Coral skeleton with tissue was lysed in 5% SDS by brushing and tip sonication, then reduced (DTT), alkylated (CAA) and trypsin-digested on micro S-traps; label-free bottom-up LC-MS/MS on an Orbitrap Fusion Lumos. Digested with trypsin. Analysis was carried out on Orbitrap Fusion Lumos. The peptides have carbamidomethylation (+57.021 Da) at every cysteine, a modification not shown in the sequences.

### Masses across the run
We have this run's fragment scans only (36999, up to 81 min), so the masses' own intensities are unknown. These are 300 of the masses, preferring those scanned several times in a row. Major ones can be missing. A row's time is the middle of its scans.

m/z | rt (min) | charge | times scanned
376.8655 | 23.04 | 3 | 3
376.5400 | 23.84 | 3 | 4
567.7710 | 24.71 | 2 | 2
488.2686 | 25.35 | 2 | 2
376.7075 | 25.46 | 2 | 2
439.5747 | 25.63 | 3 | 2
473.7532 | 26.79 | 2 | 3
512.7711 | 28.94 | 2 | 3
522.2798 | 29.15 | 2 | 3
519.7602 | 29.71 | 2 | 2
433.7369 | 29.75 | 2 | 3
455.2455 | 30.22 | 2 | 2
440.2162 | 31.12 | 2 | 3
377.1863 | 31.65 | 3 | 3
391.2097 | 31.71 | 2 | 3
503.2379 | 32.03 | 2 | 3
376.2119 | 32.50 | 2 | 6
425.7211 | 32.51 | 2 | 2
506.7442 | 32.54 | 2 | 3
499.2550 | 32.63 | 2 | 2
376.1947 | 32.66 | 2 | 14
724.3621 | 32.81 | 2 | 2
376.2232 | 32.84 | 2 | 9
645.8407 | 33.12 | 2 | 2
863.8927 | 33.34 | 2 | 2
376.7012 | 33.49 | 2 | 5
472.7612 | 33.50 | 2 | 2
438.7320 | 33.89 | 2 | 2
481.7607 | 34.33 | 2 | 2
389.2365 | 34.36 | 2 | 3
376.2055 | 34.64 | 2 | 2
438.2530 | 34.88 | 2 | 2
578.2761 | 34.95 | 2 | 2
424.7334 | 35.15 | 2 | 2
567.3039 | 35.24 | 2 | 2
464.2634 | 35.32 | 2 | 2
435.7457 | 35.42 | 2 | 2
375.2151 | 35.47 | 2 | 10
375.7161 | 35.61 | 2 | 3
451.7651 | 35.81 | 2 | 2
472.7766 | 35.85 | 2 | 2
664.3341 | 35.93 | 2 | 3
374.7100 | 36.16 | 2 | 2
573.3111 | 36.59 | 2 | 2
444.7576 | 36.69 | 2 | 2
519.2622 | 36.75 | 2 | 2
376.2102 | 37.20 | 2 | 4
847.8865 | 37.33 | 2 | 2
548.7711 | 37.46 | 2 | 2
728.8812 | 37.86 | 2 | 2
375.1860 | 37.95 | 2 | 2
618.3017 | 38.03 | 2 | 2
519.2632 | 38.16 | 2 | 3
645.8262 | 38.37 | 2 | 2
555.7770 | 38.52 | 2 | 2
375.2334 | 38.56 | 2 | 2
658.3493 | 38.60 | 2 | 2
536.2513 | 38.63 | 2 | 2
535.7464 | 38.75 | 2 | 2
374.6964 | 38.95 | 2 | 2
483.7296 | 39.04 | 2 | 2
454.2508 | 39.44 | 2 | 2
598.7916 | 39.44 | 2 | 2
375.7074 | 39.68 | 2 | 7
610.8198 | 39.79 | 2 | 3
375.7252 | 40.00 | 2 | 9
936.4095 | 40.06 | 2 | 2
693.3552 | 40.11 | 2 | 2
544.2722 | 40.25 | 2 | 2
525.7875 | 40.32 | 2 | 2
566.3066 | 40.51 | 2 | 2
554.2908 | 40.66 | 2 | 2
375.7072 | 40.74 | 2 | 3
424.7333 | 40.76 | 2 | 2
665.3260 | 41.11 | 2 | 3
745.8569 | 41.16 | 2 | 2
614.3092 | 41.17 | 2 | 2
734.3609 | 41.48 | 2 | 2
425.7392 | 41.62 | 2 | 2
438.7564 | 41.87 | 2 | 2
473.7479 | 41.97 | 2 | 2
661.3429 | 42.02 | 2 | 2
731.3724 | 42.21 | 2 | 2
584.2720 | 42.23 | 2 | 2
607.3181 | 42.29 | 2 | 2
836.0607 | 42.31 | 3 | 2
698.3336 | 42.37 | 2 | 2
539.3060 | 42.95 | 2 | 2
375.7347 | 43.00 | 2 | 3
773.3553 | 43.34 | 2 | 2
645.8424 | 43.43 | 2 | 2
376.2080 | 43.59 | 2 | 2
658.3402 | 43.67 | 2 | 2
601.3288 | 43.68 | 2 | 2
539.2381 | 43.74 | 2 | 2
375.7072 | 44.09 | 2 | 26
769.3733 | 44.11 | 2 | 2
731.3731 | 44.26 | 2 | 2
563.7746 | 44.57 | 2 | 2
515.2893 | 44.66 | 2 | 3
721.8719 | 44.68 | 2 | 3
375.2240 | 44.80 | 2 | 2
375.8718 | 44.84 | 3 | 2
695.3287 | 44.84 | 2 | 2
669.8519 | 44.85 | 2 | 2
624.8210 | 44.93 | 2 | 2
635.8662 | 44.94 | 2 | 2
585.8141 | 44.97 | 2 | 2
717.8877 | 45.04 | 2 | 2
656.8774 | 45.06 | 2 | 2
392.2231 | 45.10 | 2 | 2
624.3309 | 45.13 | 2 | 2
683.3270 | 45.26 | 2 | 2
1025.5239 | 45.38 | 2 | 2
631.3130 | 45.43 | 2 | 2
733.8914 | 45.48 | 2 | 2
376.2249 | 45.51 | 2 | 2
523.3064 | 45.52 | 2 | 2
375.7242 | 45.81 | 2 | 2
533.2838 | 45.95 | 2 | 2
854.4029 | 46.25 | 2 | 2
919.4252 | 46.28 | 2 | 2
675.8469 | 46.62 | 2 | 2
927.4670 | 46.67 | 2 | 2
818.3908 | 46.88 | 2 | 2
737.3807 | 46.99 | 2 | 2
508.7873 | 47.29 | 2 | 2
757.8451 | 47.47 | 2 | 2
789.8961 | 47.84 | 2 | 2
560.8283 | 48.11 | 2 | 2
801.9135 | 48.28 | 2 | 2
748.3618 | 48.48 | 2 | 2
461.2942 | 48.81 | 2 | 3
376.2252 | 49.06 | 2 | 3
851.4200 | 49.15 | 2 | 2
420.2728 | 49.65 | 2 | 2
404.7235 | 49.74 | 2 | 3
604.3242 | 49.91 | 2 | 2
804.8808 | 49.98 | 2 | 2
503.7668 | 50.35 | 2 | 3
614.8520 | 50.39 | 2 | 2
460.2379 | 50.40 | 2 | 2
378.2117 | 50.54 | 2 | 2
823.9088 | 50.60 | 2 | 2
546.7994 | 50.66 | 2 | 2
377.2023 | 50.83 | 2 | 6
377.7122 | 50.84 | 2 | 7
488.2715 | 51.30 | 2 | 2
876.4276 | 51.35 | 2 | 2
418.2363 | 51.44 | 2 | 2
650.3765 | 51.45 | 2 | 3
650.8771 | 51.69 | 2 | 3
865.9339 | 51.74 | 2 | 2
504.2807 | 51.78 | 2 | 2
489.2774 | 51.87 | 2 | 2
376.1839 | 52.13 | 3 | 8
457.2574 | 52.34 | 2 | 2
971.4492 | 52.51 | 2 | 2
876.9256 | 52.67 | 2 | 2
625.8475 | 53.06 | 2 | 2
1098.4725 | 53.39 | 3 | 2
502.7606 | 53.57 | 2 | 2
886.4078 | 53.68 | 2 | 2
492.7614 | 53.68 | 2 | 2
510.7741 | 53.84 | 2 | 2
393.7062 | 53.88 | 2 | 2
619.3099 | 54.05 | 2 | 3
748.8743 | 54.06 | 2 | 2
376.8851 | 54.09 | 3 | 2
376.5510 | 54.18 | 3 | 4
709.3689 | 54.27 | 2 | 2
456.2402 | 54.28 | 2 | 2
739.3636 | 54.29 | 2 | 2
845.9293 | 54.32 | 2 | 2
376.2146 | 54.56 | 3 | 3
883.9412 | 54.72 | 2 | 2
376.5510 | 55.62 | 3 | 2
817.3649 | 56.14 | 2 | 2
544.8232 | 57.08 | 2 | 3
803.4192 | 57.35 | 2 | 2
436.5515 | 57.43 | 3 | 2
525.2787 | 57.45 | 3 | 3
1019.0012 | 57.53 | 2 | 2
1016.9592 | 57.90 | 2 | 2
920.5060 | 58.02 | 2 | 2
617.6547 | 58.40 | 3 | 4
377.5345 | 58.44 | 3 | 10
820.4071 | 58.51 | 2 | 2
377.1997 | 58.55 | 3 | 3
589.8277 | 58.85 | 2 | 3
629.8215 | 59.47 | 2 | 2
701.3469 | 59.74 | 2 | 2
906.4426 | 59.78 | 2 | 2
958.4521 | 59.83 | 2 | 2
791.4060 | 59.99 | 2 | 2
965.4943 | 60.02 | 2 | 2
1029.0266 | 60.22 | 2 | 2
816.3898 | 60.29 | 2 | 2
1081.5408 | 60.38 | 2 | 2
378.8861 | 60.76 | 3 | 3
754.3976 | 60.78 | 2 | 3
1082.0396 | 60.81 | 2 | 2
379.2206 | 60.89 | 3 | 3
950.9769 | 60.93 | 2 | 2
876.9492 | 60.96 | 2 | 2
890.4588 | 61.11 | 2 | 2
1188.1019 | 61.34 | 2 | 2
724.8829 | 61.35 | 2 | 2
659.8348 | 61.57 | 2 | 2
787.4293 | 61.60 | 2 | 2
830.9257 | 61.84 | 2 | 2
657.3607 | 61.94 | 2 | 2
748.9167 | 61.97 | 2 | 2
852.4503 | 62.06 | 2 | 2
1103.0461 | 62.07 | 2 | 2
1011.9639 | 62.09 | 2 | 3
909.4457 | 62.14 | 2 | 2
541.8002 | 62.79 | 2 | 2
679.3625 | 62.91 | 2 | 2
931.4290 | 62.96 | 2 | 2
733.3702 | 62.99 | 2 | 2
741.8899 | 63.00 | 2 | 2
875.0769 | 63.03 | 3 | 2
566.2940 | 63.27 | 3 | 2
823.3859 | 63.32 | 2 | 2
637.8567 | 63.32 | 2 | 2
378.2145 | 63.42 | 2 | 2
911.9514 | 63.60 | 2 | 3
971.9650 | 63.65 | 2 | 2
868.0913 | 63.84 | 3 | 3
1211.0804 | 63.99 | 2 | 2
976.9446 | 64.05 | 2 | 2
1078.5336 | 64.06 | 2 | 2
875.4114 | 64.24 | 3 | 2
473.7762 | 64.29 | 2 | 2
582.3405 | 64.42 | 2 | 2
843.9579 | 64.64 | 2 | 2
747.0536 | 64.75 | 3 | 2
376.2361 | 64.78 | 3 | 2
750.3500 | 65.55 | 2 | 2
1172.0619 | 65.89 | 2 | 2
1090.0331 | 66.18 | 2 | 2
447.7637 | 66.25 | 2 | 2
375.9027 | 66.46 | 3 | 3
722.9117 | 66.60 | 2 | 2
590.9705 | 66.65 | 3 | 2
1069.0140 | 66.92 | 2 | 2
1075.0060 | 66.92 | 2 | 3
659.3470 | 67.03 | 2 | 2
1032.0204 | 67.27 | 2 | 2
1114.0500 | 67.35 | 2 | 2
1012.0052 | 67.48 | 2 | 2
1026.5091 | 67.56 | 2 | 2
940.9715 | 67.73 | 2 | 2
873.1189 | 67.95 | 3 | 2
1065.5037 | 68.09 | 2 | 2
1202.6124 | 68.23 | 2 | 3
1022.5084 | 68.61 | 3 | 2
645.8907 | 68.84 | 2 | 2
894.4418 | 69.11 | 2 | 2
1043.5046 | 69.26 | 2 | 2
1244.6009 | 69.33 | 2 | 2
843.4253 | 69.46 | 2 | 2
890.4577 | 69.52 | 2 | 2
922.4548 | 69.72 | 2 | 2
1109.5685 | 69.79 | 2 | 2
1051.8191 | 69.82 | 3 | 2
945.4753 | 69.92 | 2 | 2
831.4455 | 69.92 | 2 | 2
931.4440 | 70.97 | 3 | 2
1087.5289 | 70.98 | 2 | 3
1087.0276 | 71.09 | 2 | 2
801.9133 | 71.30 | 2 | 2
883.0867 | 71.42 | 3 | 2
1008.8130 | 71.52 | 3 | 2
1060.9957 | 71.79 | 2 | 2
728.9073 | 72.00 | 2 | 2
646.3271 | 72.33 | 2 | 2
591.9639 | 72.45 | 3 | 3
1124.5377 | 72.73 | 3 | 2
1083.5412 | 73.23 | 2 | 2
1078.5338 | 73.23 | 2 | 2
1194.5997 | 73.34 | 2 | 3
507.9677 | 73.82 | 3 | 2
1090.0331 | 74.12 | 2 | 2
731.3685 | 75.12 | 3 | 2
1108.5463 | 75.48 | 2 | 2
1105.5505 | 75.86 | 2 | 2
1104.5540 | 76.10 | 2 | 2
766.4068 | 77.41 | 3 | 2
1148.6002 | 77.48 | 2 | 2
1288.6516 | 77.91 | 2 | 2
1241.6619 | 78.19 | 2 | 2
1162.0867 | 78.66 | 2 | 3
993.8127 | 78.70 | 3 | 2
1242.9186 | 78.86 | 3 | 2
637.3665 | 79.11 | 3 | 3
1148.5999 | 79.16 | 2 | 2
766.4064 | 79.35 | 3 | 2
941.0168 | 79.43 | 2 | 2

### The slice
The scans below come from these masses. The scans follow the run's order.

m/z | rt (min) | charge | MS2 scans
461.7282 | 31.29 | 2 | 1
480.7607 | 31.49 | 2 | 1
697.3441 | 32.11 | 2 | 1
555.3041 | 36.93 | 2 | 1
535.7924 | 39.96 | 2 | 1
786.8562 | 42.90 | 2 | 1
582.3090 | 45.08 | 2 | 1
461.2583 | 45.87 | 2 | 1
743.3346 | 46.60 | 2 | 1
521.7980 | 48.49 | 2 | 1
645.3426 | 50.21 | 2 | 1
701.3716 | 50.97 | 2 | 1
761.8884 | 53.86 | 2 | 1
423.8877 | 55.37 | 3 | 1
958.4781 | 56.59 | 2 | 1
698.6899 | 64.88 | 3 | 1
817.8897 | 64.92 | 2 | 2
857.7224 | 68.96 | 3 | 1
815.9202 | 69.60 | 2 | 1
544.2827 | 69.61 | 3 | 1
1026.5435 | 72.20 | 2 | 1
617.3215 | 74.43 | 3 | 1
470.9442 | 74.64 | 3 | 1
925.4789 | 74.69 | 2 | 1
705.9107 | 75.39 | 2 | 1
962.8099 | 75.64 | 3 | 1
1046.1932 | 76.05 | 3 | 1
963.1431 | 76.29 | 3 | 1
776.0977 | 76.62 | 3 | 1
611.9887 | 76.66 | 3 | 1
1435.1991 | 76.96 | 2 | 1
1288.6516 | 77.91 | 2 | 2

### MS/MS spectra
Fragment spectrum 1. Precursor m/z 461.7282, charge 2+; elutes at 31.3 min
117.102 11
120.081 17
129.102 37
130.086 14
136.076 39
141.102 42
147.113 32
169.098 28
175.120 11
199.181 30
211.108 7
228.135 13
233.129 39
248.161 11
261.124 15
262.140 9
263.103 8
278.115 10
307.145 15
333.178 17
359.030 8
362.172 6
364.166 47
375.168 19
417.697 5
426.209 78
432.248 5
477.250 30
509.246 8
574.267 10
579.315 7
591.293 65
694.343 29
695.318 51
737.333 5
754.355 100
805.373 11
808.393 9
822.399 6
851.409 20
Labelled peaks: 147.11: y(1)+ +K | 307.15: y(2)+ +C | 364.17: y(3)+ +G | 477.25: y(4)+ +I | 591.29: y(5)+ +N | 754.36: y(6)+ +Y | 851.41: y(7)+ +P | 426.21: y(7)++ | 169.10: b(2)+ +AP | 129.10: y(1)-H2O+ | 130.09: y(1)-NH3+ | 574.27: y(5)-NH3+ | 737.33: y(6)-NH3+ | 417.70: y(7)-NH3++ | 141.10: a(2)+ | 228.14: internal NI | 233.13: internal PY-CO | 261.12: internal PY | 278.12: internal YN | 375.17: internal PYN | 136.08: immonium Y
Best candidate: APYNIGCK
Estimated confidence: 99%

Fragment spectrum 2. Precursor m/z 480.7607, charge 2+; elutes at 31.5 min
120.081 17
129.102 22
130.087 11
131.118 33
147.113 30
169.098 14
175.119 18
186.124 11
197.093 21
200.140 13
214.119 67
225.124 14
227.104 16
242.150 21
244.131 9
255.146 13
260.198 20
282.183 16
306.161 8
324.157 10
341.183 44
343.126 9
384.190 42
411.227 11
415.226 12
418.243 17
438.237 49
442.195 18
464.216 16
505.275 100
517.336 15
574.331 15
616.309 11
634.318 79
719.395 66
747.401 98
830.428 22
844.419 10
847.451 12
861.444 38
Labelled peaks: 175.12: y(1)+ +R | 418.24: y(4)+ +GSV | 505.28: y(5)+ +S | 634.32: y(6)+ +E | 747.40: y(7)+ +L | 861.44: y(8)+ +N | 214.12: b(2)+ +VN | 616.31: y(6)-H2O+ | 844.42: y(8)-NH3+ | 197.09: b(2)-NH3+ | 438.24: b(4)-H2O+ | 186.12: a(2)+ | 244.13: internal GSV
Best candidate: VNLESGSVR
Estimated confidence: 99%

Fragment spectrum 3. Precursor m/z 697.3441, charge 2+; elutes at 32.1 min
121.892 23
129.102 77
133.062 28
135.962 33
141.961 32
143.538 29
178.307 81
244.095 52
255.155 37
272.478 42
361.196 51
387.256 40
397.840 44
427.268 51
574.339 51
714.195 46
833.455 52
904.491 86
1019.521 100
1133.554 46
Labelled peaks: 133.06: y(1)+ +N | 427.27: b(4)+ | 574.34: b(5)+ +F | 833.46: b(8)+ +STA | 904.49: b(9)+ +A | 1019.52: b(10)+ +D | 1133.55: b(11)+ +N | 244.10: y(2)-NH3+
Best candidate: KAQVFSTAADNQN
Estimated confidence: 99%

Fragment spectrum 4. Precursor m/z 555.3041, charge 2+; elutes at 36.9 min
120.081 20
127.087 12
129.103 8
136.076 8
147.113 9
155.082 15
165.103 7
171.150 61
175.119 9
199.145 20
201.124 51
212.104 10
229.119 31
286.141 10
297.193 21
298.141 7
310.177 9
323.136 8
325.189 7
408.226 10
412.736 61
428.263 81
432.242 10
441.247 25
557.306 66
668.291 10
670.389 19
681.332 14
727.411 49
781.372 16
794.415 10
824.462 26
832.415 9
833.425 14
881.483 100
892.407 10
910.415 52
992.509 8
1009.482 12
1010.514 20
Labelled peaks: 175.12: y(1)+ +R | 428.26: y(4)+ +PGV | 557.31: y(5)+ +E | 670.39: y(6)+ +I | 727.41: y(7)+ +G | 824.46: y(8)+ +P | 412.74: y(8)++ | 881.48: y(9)+ +G | 441.25: y(9)++ | 229.12: b(2)+ +VE | 286.14: b(3)+ +G | 432.24: y(9)-H2O++ | 992.51: y(10)-H2O+ | 201.12: a(2)+ | 127.09: internal GP-CO | 155.08: internal GP | 212.10: internal GPG | 325.19: internal GPGI
Best candidate: VEGPGIEPGVR
Estimated confidence: 99%

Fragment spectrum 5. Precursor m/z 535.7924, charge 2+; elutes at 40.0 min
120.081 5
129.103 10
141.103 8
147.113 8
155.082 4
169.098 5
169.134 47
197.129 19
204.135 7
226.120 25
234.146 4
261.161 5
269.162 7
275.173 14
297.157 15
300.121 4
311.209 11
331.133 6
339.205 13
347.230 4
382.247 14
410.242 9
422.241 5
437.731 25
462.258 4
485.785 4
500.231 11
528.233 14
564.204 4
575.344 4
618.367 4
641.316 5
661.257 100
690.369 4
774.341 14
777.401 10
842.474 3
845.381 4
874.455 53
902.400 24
Labelled peaks: 147.11: y(1)+ +K | 234.15: y(2)+ +S | 347.23: y(3)+ +I | 462.26: y(4)+ +D | 575.34: y(5)+ +I | 690.37: y(6)+ +D | 777.40: y(7)+ +S | 874.46: y(8)+ +P | 437.73: y(8)++ | 197.13: b(2)+ +PV | 129.10: y(1)-H2O+ | 169.13: a(2)+ | 300.12: internal PSD | 528.23: internal PSDID | 641.32: internal PSDIDI
Best candidate: PVPSDIDISK
Estimated confidence: 99%

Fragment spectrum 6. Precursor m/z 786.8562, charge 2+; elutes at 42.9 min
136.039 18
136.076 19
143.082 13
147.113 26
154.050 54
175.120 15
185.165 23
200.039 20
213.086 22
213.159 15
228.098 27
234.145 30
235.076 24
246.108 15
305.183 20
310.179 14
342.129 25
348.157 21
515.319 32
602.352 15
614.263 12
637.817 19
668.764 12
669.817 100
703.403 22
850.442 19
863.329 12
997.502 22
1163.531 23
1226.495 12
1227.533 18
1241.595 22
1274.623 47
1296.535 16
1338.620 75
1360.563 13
Labelled peaks: 147.11: y(1)+ +K | 234.15: y(2)+ +S | 305.18: y(3)+ +A | 515.32: y(5)+ +PL | 602.35: y(6)+ +S | 703.40: y(7)+ +T | 850.44: y(8)+ +M[+15.9949] | 997.50: y(9)+ +F | 1338.62: y(12)+ +PDE | 669.82: y(12)++ | 235.08: b(2)+ +SM[+15.9949] | 1274.62: y(12)-CH4SO+ | 637.82: y(12)-CH4SO++ | 213.09: internal PD | 342.13: internal PDE
Best candidate: SM[+15.9949]PDEFM[+15.9949]TSPLASK
Estimated confidence: 99%

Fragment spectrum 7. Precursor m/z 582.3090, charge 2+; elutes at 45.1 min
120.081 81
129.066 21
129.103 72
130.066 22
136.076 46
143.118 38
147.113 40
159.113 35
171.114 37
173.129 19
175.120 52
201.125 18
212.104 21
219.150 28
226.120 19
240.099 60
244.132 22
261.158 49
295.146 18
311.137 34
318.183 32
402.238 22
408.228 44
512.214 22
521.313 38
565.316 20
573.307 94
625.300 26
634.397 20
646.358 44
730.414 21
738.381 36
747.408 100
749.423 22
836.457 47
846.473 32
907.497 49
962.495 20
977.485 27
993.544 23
Labelled peaks: 147.11: y(1)+ +K | 261.16: y(2)+ +N | 408.23: y(3)+ +F | 521.31: y(4)+ +L | 634.40: y(5)+ +I | 749.42: y(6)+ +D | 836.46: y(7)+ +S | 907.50: y(8)+ +A | 129.10: y(1)-H2O+ | 244.13: y(2)-NH3+ | 240.10: b(2)-NH3+ | 311.14: b(3)-NH3+ | 512.21: b(5)-H2O+ | 625.30: b(6)-H2O+ | 738.38: b(7)-H2O+ | 573.31: p-H2O++ | 120.08: immonium F
Best candidate: QQASDILFNK
Estimated confidence: 99%

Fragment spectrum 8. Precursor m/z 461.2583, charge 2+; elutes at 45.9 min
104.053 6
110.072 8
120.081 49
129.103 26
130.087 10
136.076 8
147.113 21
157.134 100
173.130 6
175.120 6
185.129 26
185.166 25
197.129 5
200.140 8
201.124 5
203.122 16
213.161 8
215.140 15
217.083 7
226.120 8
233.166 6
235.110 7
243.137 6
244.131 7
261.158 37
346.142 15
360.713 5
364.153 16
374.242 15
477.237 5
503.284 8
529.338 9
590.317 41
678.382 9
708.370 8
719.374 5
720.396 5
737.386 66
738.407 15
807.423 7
Labelled peaks: 147.11: y(1)+ +K | 678.38: y(6)+ | 807.42: y(7)+ +E | 243.14: b(2)+ +LE | 129.10: y(1)-H2O+ | 130.09: y(1)-NH3+ | 590.32: y(5)-NH3+ | 215.14: a(2)+ | 120.08: immonium F
Best candidate: LEAFLAEK isolated at M+1
Estimated confidence: 45%
Close rivals: ALFGTDGIK - 20%; another sequence or form - 35%

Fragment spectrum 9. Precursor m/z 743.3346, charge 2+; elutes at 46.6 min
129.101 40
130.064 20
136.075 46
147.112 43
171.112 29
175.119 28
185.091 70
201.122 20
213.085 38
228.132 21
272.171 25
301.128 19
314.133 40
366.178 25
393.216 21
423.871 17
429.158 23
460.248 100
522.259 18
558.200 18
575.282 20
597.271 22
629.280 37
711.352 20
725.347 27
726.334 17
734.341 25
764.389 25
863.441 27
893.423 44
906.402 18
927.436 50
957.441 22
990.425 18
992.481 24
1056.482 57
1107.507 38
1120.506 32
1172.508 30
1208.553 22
Labelled peaks: 147.11: y(1)+ +K | 393.22: y(3)+ +M[+15.9949]V | 522.26: y(4)+ +E | 764.39: y(6)+ +LE | 927.44: y(7)+ +Y | 1056.48: y(8)+ +E | 213.09: b(2)+ +DP | 314.13: b(3)+ +T | 429.16: b(4)+ +D | 558.20: b(5)+ +E | 129.10: y(1)-H2O+ | 863.44: y(7)-CH4SO+ | 992.48: y(8)-CH4SO+ | 1107.51: y(9)-CH4SO+ | 1208.55: y(10)-CH4SO+ | 185.09: a(2)+ | 136.08: immonium Y
Best candidate: DPTDEYLEEM[+15.9949]VK isolated at M+1
Estimated confidence: 99%

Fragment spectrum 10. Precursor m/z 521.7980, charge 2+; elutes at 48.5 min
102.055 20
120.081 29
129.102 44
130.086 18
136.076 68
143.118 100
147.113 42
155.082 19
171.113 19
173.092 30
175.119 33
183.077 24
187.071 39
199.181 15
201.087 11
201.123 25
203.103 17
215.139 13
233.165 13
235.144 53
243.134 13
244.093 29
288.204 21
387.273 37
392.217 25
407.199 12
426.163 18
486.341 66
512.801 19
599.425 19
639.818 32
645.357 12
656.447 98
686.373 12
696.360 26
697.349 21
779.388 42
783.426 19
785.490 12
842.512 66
Labelled peaks: 175.12: y(1)+ +R | 288.20: y(2)+ +L | 387.27: y(3)+ +V | 486.34: y(4)+ +V | 599.43: y(5)+ +L | 656.45: y(6)+ +G | 785.49: y(7)+ +E | 842.51: y(8)+ +G | 201.09: b(2)+ +EA | 183.08: b(2)-H2O+ | 426.16: b(5)-H2O+ | 102.06: a(1)+ | 173.09: a(2)+ | 244.09: internal GEG
Best candidate: EAGEGLVVLR
Estimated confidence: 90%

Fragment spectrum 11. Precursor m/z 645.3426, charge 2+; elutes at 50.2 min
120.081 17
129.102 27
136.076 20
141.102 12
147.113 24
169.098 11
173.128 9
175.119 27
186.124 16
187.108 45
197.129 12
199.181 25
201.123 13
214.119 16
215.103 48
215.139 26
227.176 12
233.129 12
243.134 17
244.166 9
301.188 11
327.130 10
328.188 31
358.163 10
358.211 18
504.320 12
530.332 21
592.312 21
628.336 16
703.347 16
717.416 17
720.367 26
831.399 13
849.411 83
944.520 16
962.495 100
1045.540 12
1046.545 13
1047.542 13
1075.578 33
Labelled peaks: 147.11: y(1)+ +K | 717.42: y(7)+ | 1046.55: y(10)+ +EEA | 243.13: b(2)+ +EL | 129.10: y(1)-H2O+ | 215.14: a(2)+ | 1047.54: y(10)+ isotope
Best candidate: ELEEAGATVEIK isolated at M+1
Estimated confidence: 45%
Close rivals: another sequence or form - 55%

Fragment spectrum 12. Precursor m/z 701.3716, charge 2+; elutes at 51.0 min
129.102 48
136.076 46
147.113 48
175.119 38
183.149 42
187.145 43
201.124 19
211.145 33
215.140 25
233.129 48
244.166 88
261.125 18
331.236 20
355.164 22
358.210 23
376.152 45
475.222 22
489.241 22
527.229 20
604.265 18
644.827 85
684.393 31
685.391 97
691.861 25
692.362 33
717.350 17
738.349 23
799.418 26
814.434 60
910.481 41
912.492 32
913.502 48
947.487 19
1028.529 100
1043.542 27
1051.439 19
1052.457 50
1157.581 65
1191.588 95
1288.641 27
Labelled peaks: 147.11: y(1)+ +K | 331.24: y(3)+ +AL | 685.39: y(6)+ +PEQ | 814.43: y(7)+ +E | 913.50: y(8)+ +V | 1028.53: y(9)+ +D | 1191.59: y(10)+ +Y | 1288.64: y(11)+ +P | 644.83: y(11)++ | 211.15: b(2)+ +LP | 489.24: b(4)+ +YD | 717.35: b(6)+ +VE | 129.10: y(1)-H2O+ | 183.15: a(2)+ | 692.36: p-H2O++ | 233.13: internal PY-CO | 261.13: internal PY | 355.16: internal PEQ | 376.15: internal PYD | 475.22: internal PYDV | 604.27: internal PYDVE | 136.08: immonium Y
Best candidate: LPYDVEPEQALK
Estimated confidence: 99%

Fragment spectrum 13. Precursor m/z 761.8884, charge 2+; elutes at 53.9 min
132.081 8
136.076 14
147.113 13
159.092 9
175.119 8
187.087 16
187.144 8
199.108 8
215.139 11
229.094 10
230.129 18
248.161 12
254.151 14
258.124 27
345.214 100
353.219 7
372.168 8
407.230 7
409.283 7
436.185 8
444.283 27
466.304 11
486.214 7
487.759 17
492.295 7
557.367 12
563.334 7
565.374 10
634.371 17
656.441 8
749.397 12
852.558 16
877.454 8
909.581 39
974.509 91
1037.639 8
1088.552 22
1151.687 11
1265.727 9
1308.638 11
Labelled peaks: 175.12: y(1)+ +R | 492.30: y(4)+ +GFI | 563.33: y(5)+ +A | 634.37: y(6)+ +A | 749.40: y(7)+ +D | 877.45: y(8)+ +Q | 974.51: y(9)+ +P | 487.76: y(9)++ | 1088.55: y(10)+ +N | 1308.64: y(12)+ +GY | 215.14: b(2)+ +IT | 254.15: b(3)-H2O+ | 187.14: a(2)+ | 436.19: internal TGYN | 136.08: immonium Y
Best candidate: ITGYNPQDAAGFIR
Estimated confidence: 99%

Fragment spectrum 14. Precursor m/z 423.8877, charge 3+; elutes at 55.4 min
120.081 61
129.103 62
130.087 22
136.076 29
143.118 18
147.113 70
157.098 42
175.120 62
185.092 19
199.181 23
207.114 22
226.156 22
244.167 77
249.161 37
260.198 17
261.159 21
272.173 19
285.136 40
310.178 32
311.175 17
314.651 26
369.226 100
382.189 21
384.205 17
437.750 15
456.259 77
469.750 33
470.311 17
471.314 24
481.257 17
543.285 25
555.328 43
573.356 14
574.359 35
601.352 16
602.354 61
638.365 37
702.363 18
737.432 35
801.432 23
Labelled peaks: none
Best candidate: no confident match

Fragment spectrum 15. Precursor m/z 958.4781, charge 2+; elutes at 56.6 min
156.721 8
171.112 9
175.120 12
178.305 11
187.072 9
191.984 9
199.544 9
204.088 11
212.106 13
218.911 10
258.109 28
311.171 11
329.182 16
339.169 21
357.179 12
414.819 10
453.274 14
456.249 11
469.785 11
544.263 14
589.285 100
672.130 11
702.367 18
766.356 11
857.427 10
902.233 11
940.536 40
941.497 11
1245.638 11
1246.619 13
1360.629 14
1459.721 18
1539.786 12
Labelled peaks: 589.29: y(5)+ | 702.37: y(6)+ +I | 1245.64: y(11)+ | 1360.63: y(12)+ +D | 1459.72: y(13)+ +V | 187.07: b(2)+ +EG | 258.11: b(3)+ +A | 357.18: b(4)+ +V | 456.25: b(5)+ +V | 339.17: b(4)-H2O+ | 329.18: a(4)+ | 171.11: internal AV
Best candidate: EGAVVVDCGINVIPDETK isolated at M+1
Estimated confidence: 90%

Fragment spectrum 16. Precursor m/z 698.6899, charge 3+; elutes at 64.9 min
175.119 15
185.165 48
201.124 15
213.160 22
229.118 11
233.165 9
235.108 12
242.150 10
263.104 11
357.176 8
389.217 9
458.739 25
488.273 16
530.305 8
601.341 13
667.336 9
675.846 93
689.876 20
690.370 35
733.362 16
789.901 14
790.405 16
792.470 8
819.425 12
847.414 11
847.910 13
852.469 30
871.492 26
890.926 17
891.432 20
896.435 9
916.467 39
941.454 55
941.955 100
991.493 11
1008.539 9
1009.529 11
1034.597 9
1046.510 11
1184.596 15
Labelled peaks: 175.12: y(1)+ +R | 488.27: y(8)++ | 675.85: y(11)++ +PYD | 733.36: y(12)++ +D | 789.90: y(13)++ +I | 847.41: y(14)++ +D | 890.93: y(15)++ +S | 941.45: y(16)++ +T | 213.16: b(2)+ +LV | 667.34: y(11)-NH3++ | 185.17: a(2)+ | 790.41: y(13)++ isotope | 847.91: y(14)++ isotope | 891.43: y(15)++ isotope | 941.96: y(16)++ isotope
Best candidate: LVTSDIDPYDRPFLTGER
Estimated confidence: 99%

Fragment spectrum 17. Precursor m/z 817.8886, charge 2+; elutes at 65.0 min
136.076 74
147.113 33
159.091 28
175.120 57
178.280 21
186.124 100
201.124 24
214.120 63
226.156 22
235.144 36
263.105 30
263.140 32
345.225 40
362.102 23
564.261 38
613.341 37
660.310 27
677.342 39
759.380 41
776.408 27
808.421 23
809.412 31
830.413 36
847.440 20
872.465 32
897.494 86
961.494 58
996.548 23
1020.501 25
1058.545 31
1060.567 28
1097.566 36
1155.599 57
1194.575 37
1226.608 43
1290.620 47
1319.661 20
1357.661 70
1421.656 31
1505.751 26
Labelled peaks: 175.12: y(1)+ +R | 564.26: y(4)+ +NQM[+15.9949] | 677.34: y(5)+ +L | 776.41: y(6)+ +V | 847.44: y(7)+ +A | 961.49: y(8)+ +N | 1060.57: y(9)+ +V | 1290.62: y(11)+ +DD | 1421.66: y(12)+ +M | 214.12: b(2)+ +NV | 613.34: y(5)-CH4SO+ | 660.31: y(5)-NH3+ | 759.38: y(6)-NH3+ | 830.41: y(7)-NH3+ | 897.49: y(8)-CH4SO+ | 1357.66: y(12)-CH4SO+ | 186.12: a(2)+ | 362.10: internal MDD
Best candidate: NVMDDVNAVLNQM[+15.9949]R
Estimated confidence: 99%

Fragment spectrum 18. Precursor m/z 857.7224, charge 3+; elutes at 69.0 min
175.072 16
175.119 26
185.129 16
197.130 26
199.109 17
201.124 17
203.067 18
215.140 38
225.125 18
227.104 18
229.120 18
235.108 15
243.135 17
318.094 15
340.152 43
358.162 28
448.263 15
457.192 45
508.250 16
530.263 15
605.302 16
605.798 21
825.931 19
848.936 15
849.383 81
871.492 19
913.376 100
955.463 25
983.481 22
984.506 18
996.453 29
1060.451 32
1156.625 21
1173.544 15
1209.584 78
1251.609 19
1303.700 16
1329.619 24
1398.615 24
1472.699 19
Labelled peaks: none
Best candidate: no confident match

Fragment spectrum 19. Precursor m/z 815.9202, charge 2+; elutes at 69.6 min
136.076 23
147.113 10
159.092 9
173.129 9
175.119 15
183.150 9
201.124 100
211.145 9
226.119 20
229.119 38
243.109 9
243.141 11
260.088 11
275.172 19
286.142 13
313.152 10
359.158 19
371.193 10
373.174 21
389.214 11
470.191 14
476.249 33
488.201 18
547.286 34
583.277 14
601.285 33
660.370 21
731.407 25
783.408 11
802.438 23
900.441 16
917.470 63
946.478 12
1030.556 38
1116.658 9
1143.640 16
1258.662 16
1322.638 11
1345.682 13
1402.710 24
Labelled peaks: 275.17: y(2)+ +KQ | 389.21: y(3)+ +N | 476.25: y(4)+ +S | 547.29: y(5)+ +A | 660.37: y(6)+ +L | 731.41: y(7)+ +A | 802.44: y(8)+ +A | 917.47: y(9)+ +D | 1030.56: y(10)+ +I | 1143.64: y(11)+ +L | 1258.66: y(12)+ +D | 1345.68: y(13)+ +S | 1402.71: y(14)+ +G | 229.12: b(2)+ +DI | 286.14: b(3)+ +G | 373.17: b(4)+ +S | 488.20: b(5)+ +D | 601.29: b(6)+ +L | 900.44: b(9)+ +IDA | 470.19: b(5)-H2O+ | 583.28: b(6)-H2O+ | 201.12: a(2)+ | 260.09: internal GSD | 371.19: internal IDAA
Best candidate: DIGSDLIDAALASNKQ
Estimated confidence: 99%

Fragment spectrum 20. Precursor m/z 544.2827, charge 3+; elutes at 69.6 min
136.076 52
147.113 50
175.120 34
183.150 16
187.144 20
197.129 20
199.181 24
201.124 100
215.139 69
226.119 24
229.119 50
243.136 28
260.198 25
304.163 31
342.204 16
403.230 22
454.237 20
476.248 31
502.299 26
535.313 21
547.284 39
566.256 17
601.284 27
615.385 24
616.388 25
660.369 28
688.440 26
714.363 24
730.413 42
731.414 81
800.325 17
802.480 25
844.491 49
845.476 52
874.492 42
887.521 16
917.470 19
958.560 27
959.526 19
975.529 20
Same neutral mass as scan 19, in a different charge state and at about the same time. Shared peaks include scan 19's b(2)+, b(6)+, y(4)+, y(5)+, y(6)+, y(7)+ and y(9)+.
Labelled peaks: 476.25: y(4)+ | 547.28: y(5)+ +A | 660.37: y(6)+ +L | 731.41: y(7)+ +A | 917.47: y(9)+ +DA | 229.12: b(2)+ +DI | 601.28: b(6)+ | 714.36: b(7)+ +I | 201.12: a(2)+ | 342.20: internal DLI
Best candidate: DIGSDLIDAALASNKQ
Estimated confidence: 90%

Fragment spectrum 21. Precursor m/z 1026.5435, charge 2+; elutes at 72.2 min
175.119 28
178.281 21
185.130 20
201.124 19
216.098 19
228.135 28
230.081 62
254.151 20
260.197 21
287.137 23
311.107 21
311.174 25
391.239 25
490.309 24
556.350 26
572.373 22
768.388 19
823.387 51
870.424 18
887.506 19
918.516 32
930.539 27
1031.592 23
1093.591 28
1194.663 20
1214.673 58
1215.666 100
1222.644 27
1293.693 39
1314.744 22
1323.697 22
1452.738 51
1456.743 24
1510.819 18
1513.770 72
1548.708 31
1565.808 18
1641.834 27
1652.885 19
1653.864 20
Labelled peaks: 260.20: y(2)+ +LK | 391.24: y(3)+ +M | 490.31: y(4)+ +V | 918.52: y(8)+ | 1031.59: y(9)+ +L | 1194.66: y(10)+ +Y | 1323.70: y(11)+ +E | 1452.74: y(12)+ +E | 1565.81: y(13)+ +I | 1652.89: y(14)+ +S | 201.12: b(2)+ +LS | 311.17: b(3)-H2O+ | 287.14: internal SQA
Best candidate: LSQASIEEYLNSNIVMLK
Estimated confidence: 99%

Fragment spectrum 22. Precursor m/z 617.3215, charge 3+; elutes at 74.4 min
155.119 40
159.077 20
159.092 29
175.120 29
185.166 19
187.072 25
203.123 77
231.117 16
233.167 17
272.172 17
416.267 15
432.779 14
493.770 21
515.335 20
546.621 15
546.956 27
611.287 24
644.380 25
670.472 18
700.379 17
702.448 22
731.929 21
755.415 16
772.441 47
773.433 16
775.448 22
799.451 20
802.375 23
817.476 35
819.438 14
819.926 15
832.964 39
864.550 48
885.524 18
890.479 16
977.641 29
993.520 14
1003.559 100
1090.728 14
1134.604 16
Labelled peaks: 175.12: y(1)+ +R | 416.27: y(3)+ +LQ | 515.34: y(4)+ +V | 644.38: y(5)+ +Q[+0.9840] | 772.44: y(6)+ +Q | 885.52: y(7)+ +L | 802.38: b(7)+ | 755.42: y(6)-NH3+ | 799.45: y(13)-H2O++
Best candidate: SM[+15.9949]DEPLLYLQQ[+0.9840]VLQR
Estimated confidence: 98%

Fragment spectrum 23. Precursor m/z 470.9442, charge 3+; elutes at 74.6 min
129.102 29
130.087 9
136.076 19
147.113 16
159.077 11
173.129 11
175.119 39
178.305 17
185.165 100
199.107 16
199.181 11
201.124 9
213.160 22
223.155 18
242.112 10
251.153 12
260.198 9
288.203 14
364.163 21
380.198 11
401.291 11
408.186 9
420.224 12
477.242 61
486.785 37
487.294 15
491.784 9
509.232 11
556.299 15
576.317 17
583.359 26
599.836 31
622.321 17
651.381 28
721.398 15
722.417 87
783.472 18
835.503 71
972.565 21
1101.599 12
Labelled peaks: 175.12: y(1)+ +R | 288.20: y(2)+ +I | 401.29: y(3)+ +L | 651.38: y(5)+ +SY | 722.42: y(6)+ +A | 835.50: y(7)+ +L | 972.57: y(8)+ +H | 486.79: y(8)++ | 1101.60: y(9)+ +E | 599.84: y(10)++ +P | 213.16: b(2)+ +LV | 576.32: b(5)+ +PEH | 185.17: a(2)+ | 159.08: internal AS | 364.16: internal PEH | 477.24: internal PEHL | 136.08: immonium Y
Best candidate: LVPEHLASYLIR
Estimated confidence: 99%

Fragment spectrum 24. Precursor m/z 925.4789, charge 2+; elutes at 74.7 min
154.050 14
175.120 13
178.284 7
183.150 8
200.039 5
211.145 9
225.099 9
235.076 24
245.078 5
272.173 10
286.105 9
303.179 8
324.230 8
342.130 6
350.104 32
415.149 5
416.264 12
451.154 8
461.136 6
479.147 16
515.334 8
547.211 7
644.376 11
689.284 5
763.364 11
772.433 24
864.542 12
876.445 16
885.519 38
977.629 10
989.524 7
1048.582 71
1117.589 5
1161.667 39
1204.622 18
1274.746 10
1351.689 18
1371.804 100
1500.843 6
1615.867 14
The same neutral mass as scan 22, in a different charge state and at about the same time. Shared peaks include scan 22's y(1)+, y(3)+, y(4)+, y(5)+, y(6)+ and y(7)+.
Labelled peaks: 175.12: y(1)+ +R | 303.18: y(2)+ +Q | 416.26: y(3)+ +L | 515.33: y(4)+ +V | 644.38: y(5)+ +Q[+0.9840] | 772.43: y(6)+ +Q | 885.52: y(7)+ +L | 1048.58: y(8)+ +Y | 1161.67: y(9)+ +L | 1274.75: y(10)+ +L | 1371.80: y(11)+ +P | 1500.84: y(12)+ +E | 1615.87: y(13)+ +D | 235.08: b(2)+ +SM[+15.9949] | 350.10: b(3)+ +D | 479.15: b(4)+ +E | 689.28: b(6)+ +PL | 286.11: b(3)-CH4SO+ | 415.15: b(4)-CH4SO+ | 461.14: b(4)-H2O+ | 451.15: a(4)+ | 183.15: internal PL-CO | 211.15: internal PL | 245.08: internal DE | 324.23: internal PLL | 342.13: internal DEP
Best candidate: SM[+15.9949]DEPLLYLQQ[+0.9840]VLQR
Estimated confidence: 95%

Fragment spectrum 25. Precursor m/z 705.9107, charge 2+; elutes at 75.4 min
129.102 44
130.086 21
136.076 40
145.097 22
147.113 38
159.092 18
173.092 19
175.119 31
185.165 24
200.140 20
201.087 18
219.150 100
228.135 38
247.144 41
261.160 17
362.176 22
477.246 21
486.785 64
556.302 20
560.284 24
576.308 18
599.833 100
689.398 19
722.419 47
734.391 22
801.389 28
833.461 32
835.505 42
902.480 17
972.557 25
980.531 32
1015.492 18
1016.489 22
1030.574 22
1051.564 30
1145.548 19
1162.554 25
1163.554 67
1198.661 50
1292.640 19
The same neutral mass as scan 23, in a different charge state. Recurring here: that scan's b(5)+, y(1)+, y(6)+, y(7)+, y(8)+, y(8)++ and y(10)++.
Labelled peaks: 175.12: y(1)+ +R | 722.42: y(6)+ | 835.51: y(7)+ +L | 972.56: y(8)+ +H | 486.79: y(8)++ | 1198.66: y(10)+ +PE | 599.83: y(10)++ | 576.31: b(5)+ | 689.40: b(6)+ +L | 185.17: a(2)+ | 477.25: internal PEHL | 136.08: immonium Y
Best candidate: LVPEHLASYLIR
Estimated confidence: 90%

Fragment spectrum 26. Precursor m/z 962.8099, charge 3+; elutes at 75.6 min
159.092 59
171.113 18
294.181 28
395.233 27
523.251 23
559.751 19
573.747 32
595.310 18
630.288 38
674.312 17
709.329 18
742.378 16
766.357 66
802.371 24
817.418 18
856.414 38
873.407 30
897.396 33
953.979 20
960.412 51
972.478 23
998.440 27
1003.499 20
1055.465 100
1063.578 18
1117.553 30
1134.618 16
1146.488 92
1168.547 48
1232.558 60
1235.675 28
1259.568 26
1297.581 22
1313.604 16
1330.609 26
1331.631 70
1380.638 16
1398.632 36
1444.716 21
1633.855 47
Labelled peaks: 395.23: y(3)+ +FTK | 595.31: y(5)+ +AE | 742.38: y(6)+ +F | 856.41: y(7)+ +N | 1003.50: y(8)+ +F | 1117.55: y(9)+ +N | 1232.56: y(10)+ +D | 1331.63: y(11)+ +V | 1444.72: y(12)+ +I | 802.37: b(8)+ | 873.41: b(9)+ +A | 972.48: b(10)+ +V | 1313.60: y(11)-H2O+
Best candidate: QAPDFTAAAVLGNGEIVDNFNFAEFTK
Estimated confidence: 90%

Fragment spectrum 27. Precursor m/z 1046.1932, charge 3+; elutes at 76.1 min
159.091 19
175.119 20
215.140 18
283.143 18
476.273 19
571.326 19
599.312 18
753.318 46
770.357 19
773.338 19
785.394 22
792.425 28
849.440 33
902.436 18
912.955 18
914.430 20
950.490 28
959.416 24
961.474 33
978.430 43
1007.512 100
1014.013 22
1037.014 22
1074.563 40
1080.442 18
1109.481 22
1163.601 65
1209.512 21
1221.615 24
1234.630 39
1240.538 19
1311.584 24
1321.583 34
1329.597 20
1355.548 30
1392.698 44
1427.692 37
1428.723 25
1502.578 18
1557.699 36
Labelled peaks: 175.12: y(1)+ +R | 792.43: y(8)+ | 849.44: y(9)+ +G | 950.49: y(10)+ +T | 1007.51: y(11)+ +G | 1163.60: y(13)+ +GV | 1234.63: y(14)+ +A | 599.31: b(6)+ | 785.39: b(7)+ +W | 914.43: b(8)+ +E | 1329.60: b(13)+ | 1557.70: b(15)+ +ID | 1240.54: b(12)-H2O+ | 1311.58: b(13)-H2O+ | 215.14: internal TI | 159.09: immonium W
Best candidate: TTGPEIWEATDGAIDVFVAGVGTGGTITGTSR
Estimated confidence: 90%

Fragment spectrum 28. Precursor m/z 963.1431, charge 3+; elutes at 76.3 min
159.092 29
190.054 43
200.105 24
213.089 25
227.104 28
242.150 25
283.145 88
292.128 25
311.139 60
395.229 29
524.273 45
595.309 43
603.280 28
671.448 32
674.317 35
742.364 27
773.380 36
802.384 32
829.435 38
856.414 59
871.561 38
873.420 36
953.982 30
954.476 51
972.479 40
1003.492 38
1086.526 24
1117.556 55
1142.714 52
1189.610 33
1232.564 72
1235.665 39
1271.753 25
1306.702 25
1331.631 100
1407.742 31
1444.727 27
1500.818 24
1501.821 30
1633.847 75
Labelled peaks: 395.23: y(3)+ +FTK | 524.27: y(4)+ +E | 595.31: y(5)+ +A | 742.36: y(6)+ +F | 856.41: y(7)+ +N | 1003.49: y(8)+ +F | 1232.56: y(10)+ +DN | 1331.63: y(11)+ +V | 1444.73: y(12)+ +I | 200.11: b(2)+ +QA | 802.38: b(8)+ | 873.42: b(9)+ +A | 972.48: b(10)+ +V | 954.48: b(10)-H2O+ | 242.15: internal AAV | 603.28: internal PDFTAA
Best candidate: QAPDFTAAAVLGNGEIVDNFNFAEFTK isolated at M+1
Estimated confidence: 70%
Close rivals: QAPDFTAAAVLGN[+0.9840]GEIVDNFNFAEFTK - 25%

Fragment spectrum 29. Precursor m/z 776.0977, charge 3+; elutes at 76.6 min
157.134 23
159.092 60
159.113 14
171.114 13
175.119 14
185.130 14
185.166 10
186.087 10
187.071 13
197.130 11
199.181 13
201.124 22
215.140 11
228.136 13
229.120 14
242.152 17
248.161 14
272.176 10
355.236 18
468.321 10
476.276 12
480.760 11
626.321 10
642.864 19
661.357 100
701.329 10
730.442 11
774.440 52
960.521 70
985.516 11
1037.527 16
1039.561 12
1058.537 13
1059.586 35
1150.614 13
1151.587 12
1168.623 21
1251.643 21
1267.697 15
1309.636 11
Labelled peaks: 248.16: y(2)+ +TK | 476.28: y(4)+ +DL | 661.36: y(6)+ +GQ | 774.44: y(7)+ +L | 960.52: y(8)+ +W | 480.76: y(8)++ | 1059.59: y(9)+ +V | 185.13: b(2)+ +AI | 355.24: b(4)+ +IG | 468.32: b(5)+ +L | 1168.62: b(12)+ | 1267.70: b(13)+ +V | 1150.61: b(12)-H2O+ | 157.13: a(2)+ | 171.11: internal IG | 186.09: internal NA | 187.07: internal EG | 197.13: internal LT-H2O | 201.12: internal EV-CO | 215.14: internal LT | 229.12: internal EV | 159.09: immonium W
Best candidate: AIIGLVNATEGEVVWLGQDLTK
Estimated confidence: 98%

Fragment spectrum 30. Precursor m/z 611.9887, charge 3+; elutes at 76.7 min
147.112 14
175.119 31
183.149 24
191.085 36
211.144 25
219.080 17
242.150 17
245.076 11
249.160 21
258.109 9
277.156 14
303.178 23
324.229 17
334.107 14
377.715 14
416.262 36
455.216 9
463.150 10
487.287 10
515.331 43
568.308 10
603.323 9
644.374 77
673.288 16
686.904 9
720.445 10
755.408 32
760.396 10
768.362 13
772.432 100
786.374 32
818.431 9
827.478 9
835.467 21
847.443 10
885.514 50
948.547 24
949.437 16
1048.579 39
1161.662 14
Relative to scan 22, the neutral mass is about 16.00 Da lighter. The peaks in common include scan 22's y(1)+, y(3)+, y(4)+, y(5)+, y(6)+ and y(7)+. Shifted by that mass: that scan's b(7)+ to 786.37.
Labelled peaks: 175.12: y(1)+ +R | 303.18: y(2)+ +Q | 416.26: y(3)+ +L | 515.33: y(4)+ +V | 644.37: y(5)+ +Q[+0.9840] | 772.43: y(6)+ +Q | 885.51: y(7)+ +L | 1048.58: y(8)+ +Y | 1161.66: y(9)+ +L | 219.08: b(2)+ +SM | 334.11: b(3)+ +D | 463.15: b(4)+ +E | 673.29: b(6)+ +PL | 786.37: b(7)+ +L | 949.44: b(8)+ +Y | 755.41: y(6)-NH3+ | 768.36: b(7)-H2O+ | 191.09: a(2)+ | 183.15: internal PL-CO | 211.14: internal PL | 242.15: internal LQ | 245.08: internal DE | 249.16: internal LY-CO | 258.11: internal QQ[+0.9840] | 277.16: internal LY | 324.23: internal PLL | 455.22: internal DEPL
Best candidate: SMDEPLLYLQQ[+0.9840]VLQR
Estimated confidence: 99%

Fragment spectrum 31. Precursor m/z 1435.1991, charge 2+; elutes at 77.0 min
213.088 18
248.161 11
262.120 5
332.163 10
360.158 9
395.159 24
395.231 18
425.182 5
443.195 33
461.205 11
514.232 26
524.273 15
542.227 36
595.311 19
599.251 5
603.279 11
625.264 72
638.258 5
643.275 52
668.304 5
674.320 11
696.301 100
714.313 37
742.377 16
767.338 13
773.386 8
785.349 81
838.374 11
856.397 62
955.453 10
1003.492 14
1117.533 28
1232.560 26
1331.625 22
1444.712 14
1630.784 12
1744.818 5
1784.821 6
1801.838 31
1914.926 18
Compared with scan 26, the neutral mass is about 17.02 Da lighter. Shared peaks include scan 26's y(3)+, y(5)+, y(6)+, y(8)+, y(9)+, y(10)+, y(11)+ and y(12)+. Moved by the same mass: scan 26's b(8)+ to 785.35, b(9)+ to 856.40, b(10)+ to 955.45.
Labelled peaks: 248.16: y(2)+ +TK | 395.23: y(3)+ +F | 524.27: y(4)+ +E | 595.31: y(5)+ +A | 742.38: y(6)+ +F | 1003.49: y(8)+ +FN | 1117.53: y(9)+ +N | 1232.56: y(10)+ +D | 1331.63: y(11)+ +V | 1444.71: y(12)+ +I | 1630.78: y(14)+ +GE | 1744.82: y(15)+ +N | 1801.84: y(16)+ +G | 1914.93: y(17)+ +L | 395.16: b(4)+ | 542.23: b(5)+ +F | 643.28: b(6)+ +T | 714.31: b(7)+ +A | 785.35: b(8)+ +A | 856.40: b(9)+ +A | 955.45: b(10)+ +V | 1784.82: y(16)-NH3+ | 262.12: b(3)-H2O+ | 625.26: b(6)-H2O+ | 696.30: b(7)-H2O+ | 767.34: b(8)-H2O+ | 838.37: b(9)-H2O+ | 514.23: a(5)+ | 213.09: internal PD | 360.16: internal PDF | 461.21: internal PDFT | 603.28: internal PDFTAA
Best candidate: [-17.0265]-QAPDFTAAAVLGNGEIVDNFNFAEFTK
Estimated confidence: 99%

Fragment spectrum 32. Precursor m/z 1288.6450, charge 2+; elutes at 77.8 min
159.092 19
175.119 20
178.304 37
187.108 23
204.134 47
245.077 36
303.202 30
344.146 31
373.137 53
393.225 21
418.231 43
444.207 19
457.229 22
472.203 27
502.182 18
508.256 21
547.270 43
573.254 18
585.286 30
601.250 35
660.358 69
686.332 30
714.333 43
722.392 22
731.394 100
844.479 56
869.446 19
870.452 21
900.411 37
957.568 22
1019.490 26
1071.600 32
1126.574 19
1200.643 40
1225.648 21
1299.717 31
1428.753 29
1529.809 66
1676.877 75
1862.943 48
Labelled peaks: 204.13: y(2)+ +GK | 303.20: y(3)+ +V | 418.23: y(4)+ +D | 547.27: y(5)+ +E | 660.36: y(6)+ +L | 731.39: y(7)+ +A | 844.48: y(8)+ +L | 957.57: y(9)+ +L | 1071.60: y(10)+ +N | 1200.64: y(11)+ +E | 1299.72: y(12)+ +V | 1428.75: y(13)+ +E | 1529.81: y(14)+ +T | 1676.88: y(15)+ +F | 1862.94: y(16)+ +W | 373.14: b(4)+ | 472.20: b(5)+ +V | 601.25: b(6)+ +E | 714.33: b(7)+ +L | 900.41: b(8)+ +W | 187.11: y(2)-NH3+ | 444.21: a(5)+ | 573.25: a(6)+ | 686.33: a(7)+ | 245.08: internal ED | 344.15: internal EDV | 457.23: internal DVEL | 159.09: immonium W
Best candidate: GAEDVELWFTEVENLLALEDVGK
Estimated confidence: 99%

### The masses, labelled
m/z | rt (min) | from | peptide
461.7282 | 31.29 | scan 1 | APYNIGCK
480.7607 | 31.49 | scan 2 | VNLESGSVR
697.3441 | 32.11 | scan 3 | KAQVFSTAADNQN
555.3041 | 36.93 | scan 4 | VEGPGIEPGVR
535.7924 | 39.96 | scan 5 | PVPSDIDISK
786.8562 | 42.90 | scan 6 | SM[+15.9949]PDEFM[+15.9949]TSPLASK
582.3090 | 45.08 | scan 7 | QQASDILFNK
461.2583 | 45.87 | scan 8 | LEAFLAEK isolated at M+1 (only a guess)
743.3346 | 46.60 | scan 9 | DPTDEYLEEM[+15.9949]VK isolated at M+1
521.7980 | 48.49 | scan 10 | EAGEGLVVLR
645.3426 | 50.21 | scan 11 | ELEEAGATVEIK isolated at M+1 (only a guess)
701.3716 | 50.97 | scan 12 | LPYDVEPEQALK
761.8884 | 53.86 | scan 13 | ITGYNPQDAAGFIR
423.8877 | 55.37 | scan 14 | unlabelled
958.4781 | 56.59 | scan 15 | EGAVVVDCGINVIPDETK isolated at M+1
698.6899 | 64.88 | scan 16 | LVTSDIDPYDRPFLTGER
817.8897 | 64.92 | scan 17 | NVMDDVNAVLNQM[+15.9949]R
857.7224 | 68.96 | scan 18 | unlabelled
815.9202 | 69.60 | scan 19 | DIGSDLIDAALASNKQ
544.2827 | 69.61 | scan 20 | DIGSDLIDAALASNKQ
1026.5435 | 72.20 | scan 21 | LSQASIEEYLNSNIVMLK
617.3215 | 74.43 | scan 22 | SM[+15.9949]DEPLLYLQQ[+0.9840]VLQR
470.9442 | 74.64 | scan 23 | LVPEHLASYLIR
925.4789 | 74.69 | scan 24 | SM[+15.9949]DEPLLYLQQ[+0.9840]VLQR
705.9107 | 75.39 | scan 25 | LVPEHLASYLIR
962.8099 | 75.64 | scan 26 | QAPDFTAAAVLGNGEIVDNFNFAEFTK
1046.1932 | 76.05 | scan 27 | TTGPEIWEATDGAIDVFVAGVGTGGTITGTSR
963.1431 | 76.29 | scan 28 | QAPDFTAAAVLGNGEIVDNFNFAEFTK isolated at M+1 (uncertain)
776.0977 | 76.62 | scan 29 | AIIGLVNATEGEVVWLGQDLTK
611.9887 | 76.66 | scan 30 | SMDEPLLYLQQ[+0.9840]VLQR
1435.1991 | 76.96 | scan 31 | [-17.0265]-QAPDFTAAAVLGNGEIVDNFNFAEFTK
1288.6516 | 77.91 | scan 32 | GAEDVELWFTEVENLLALEDVGK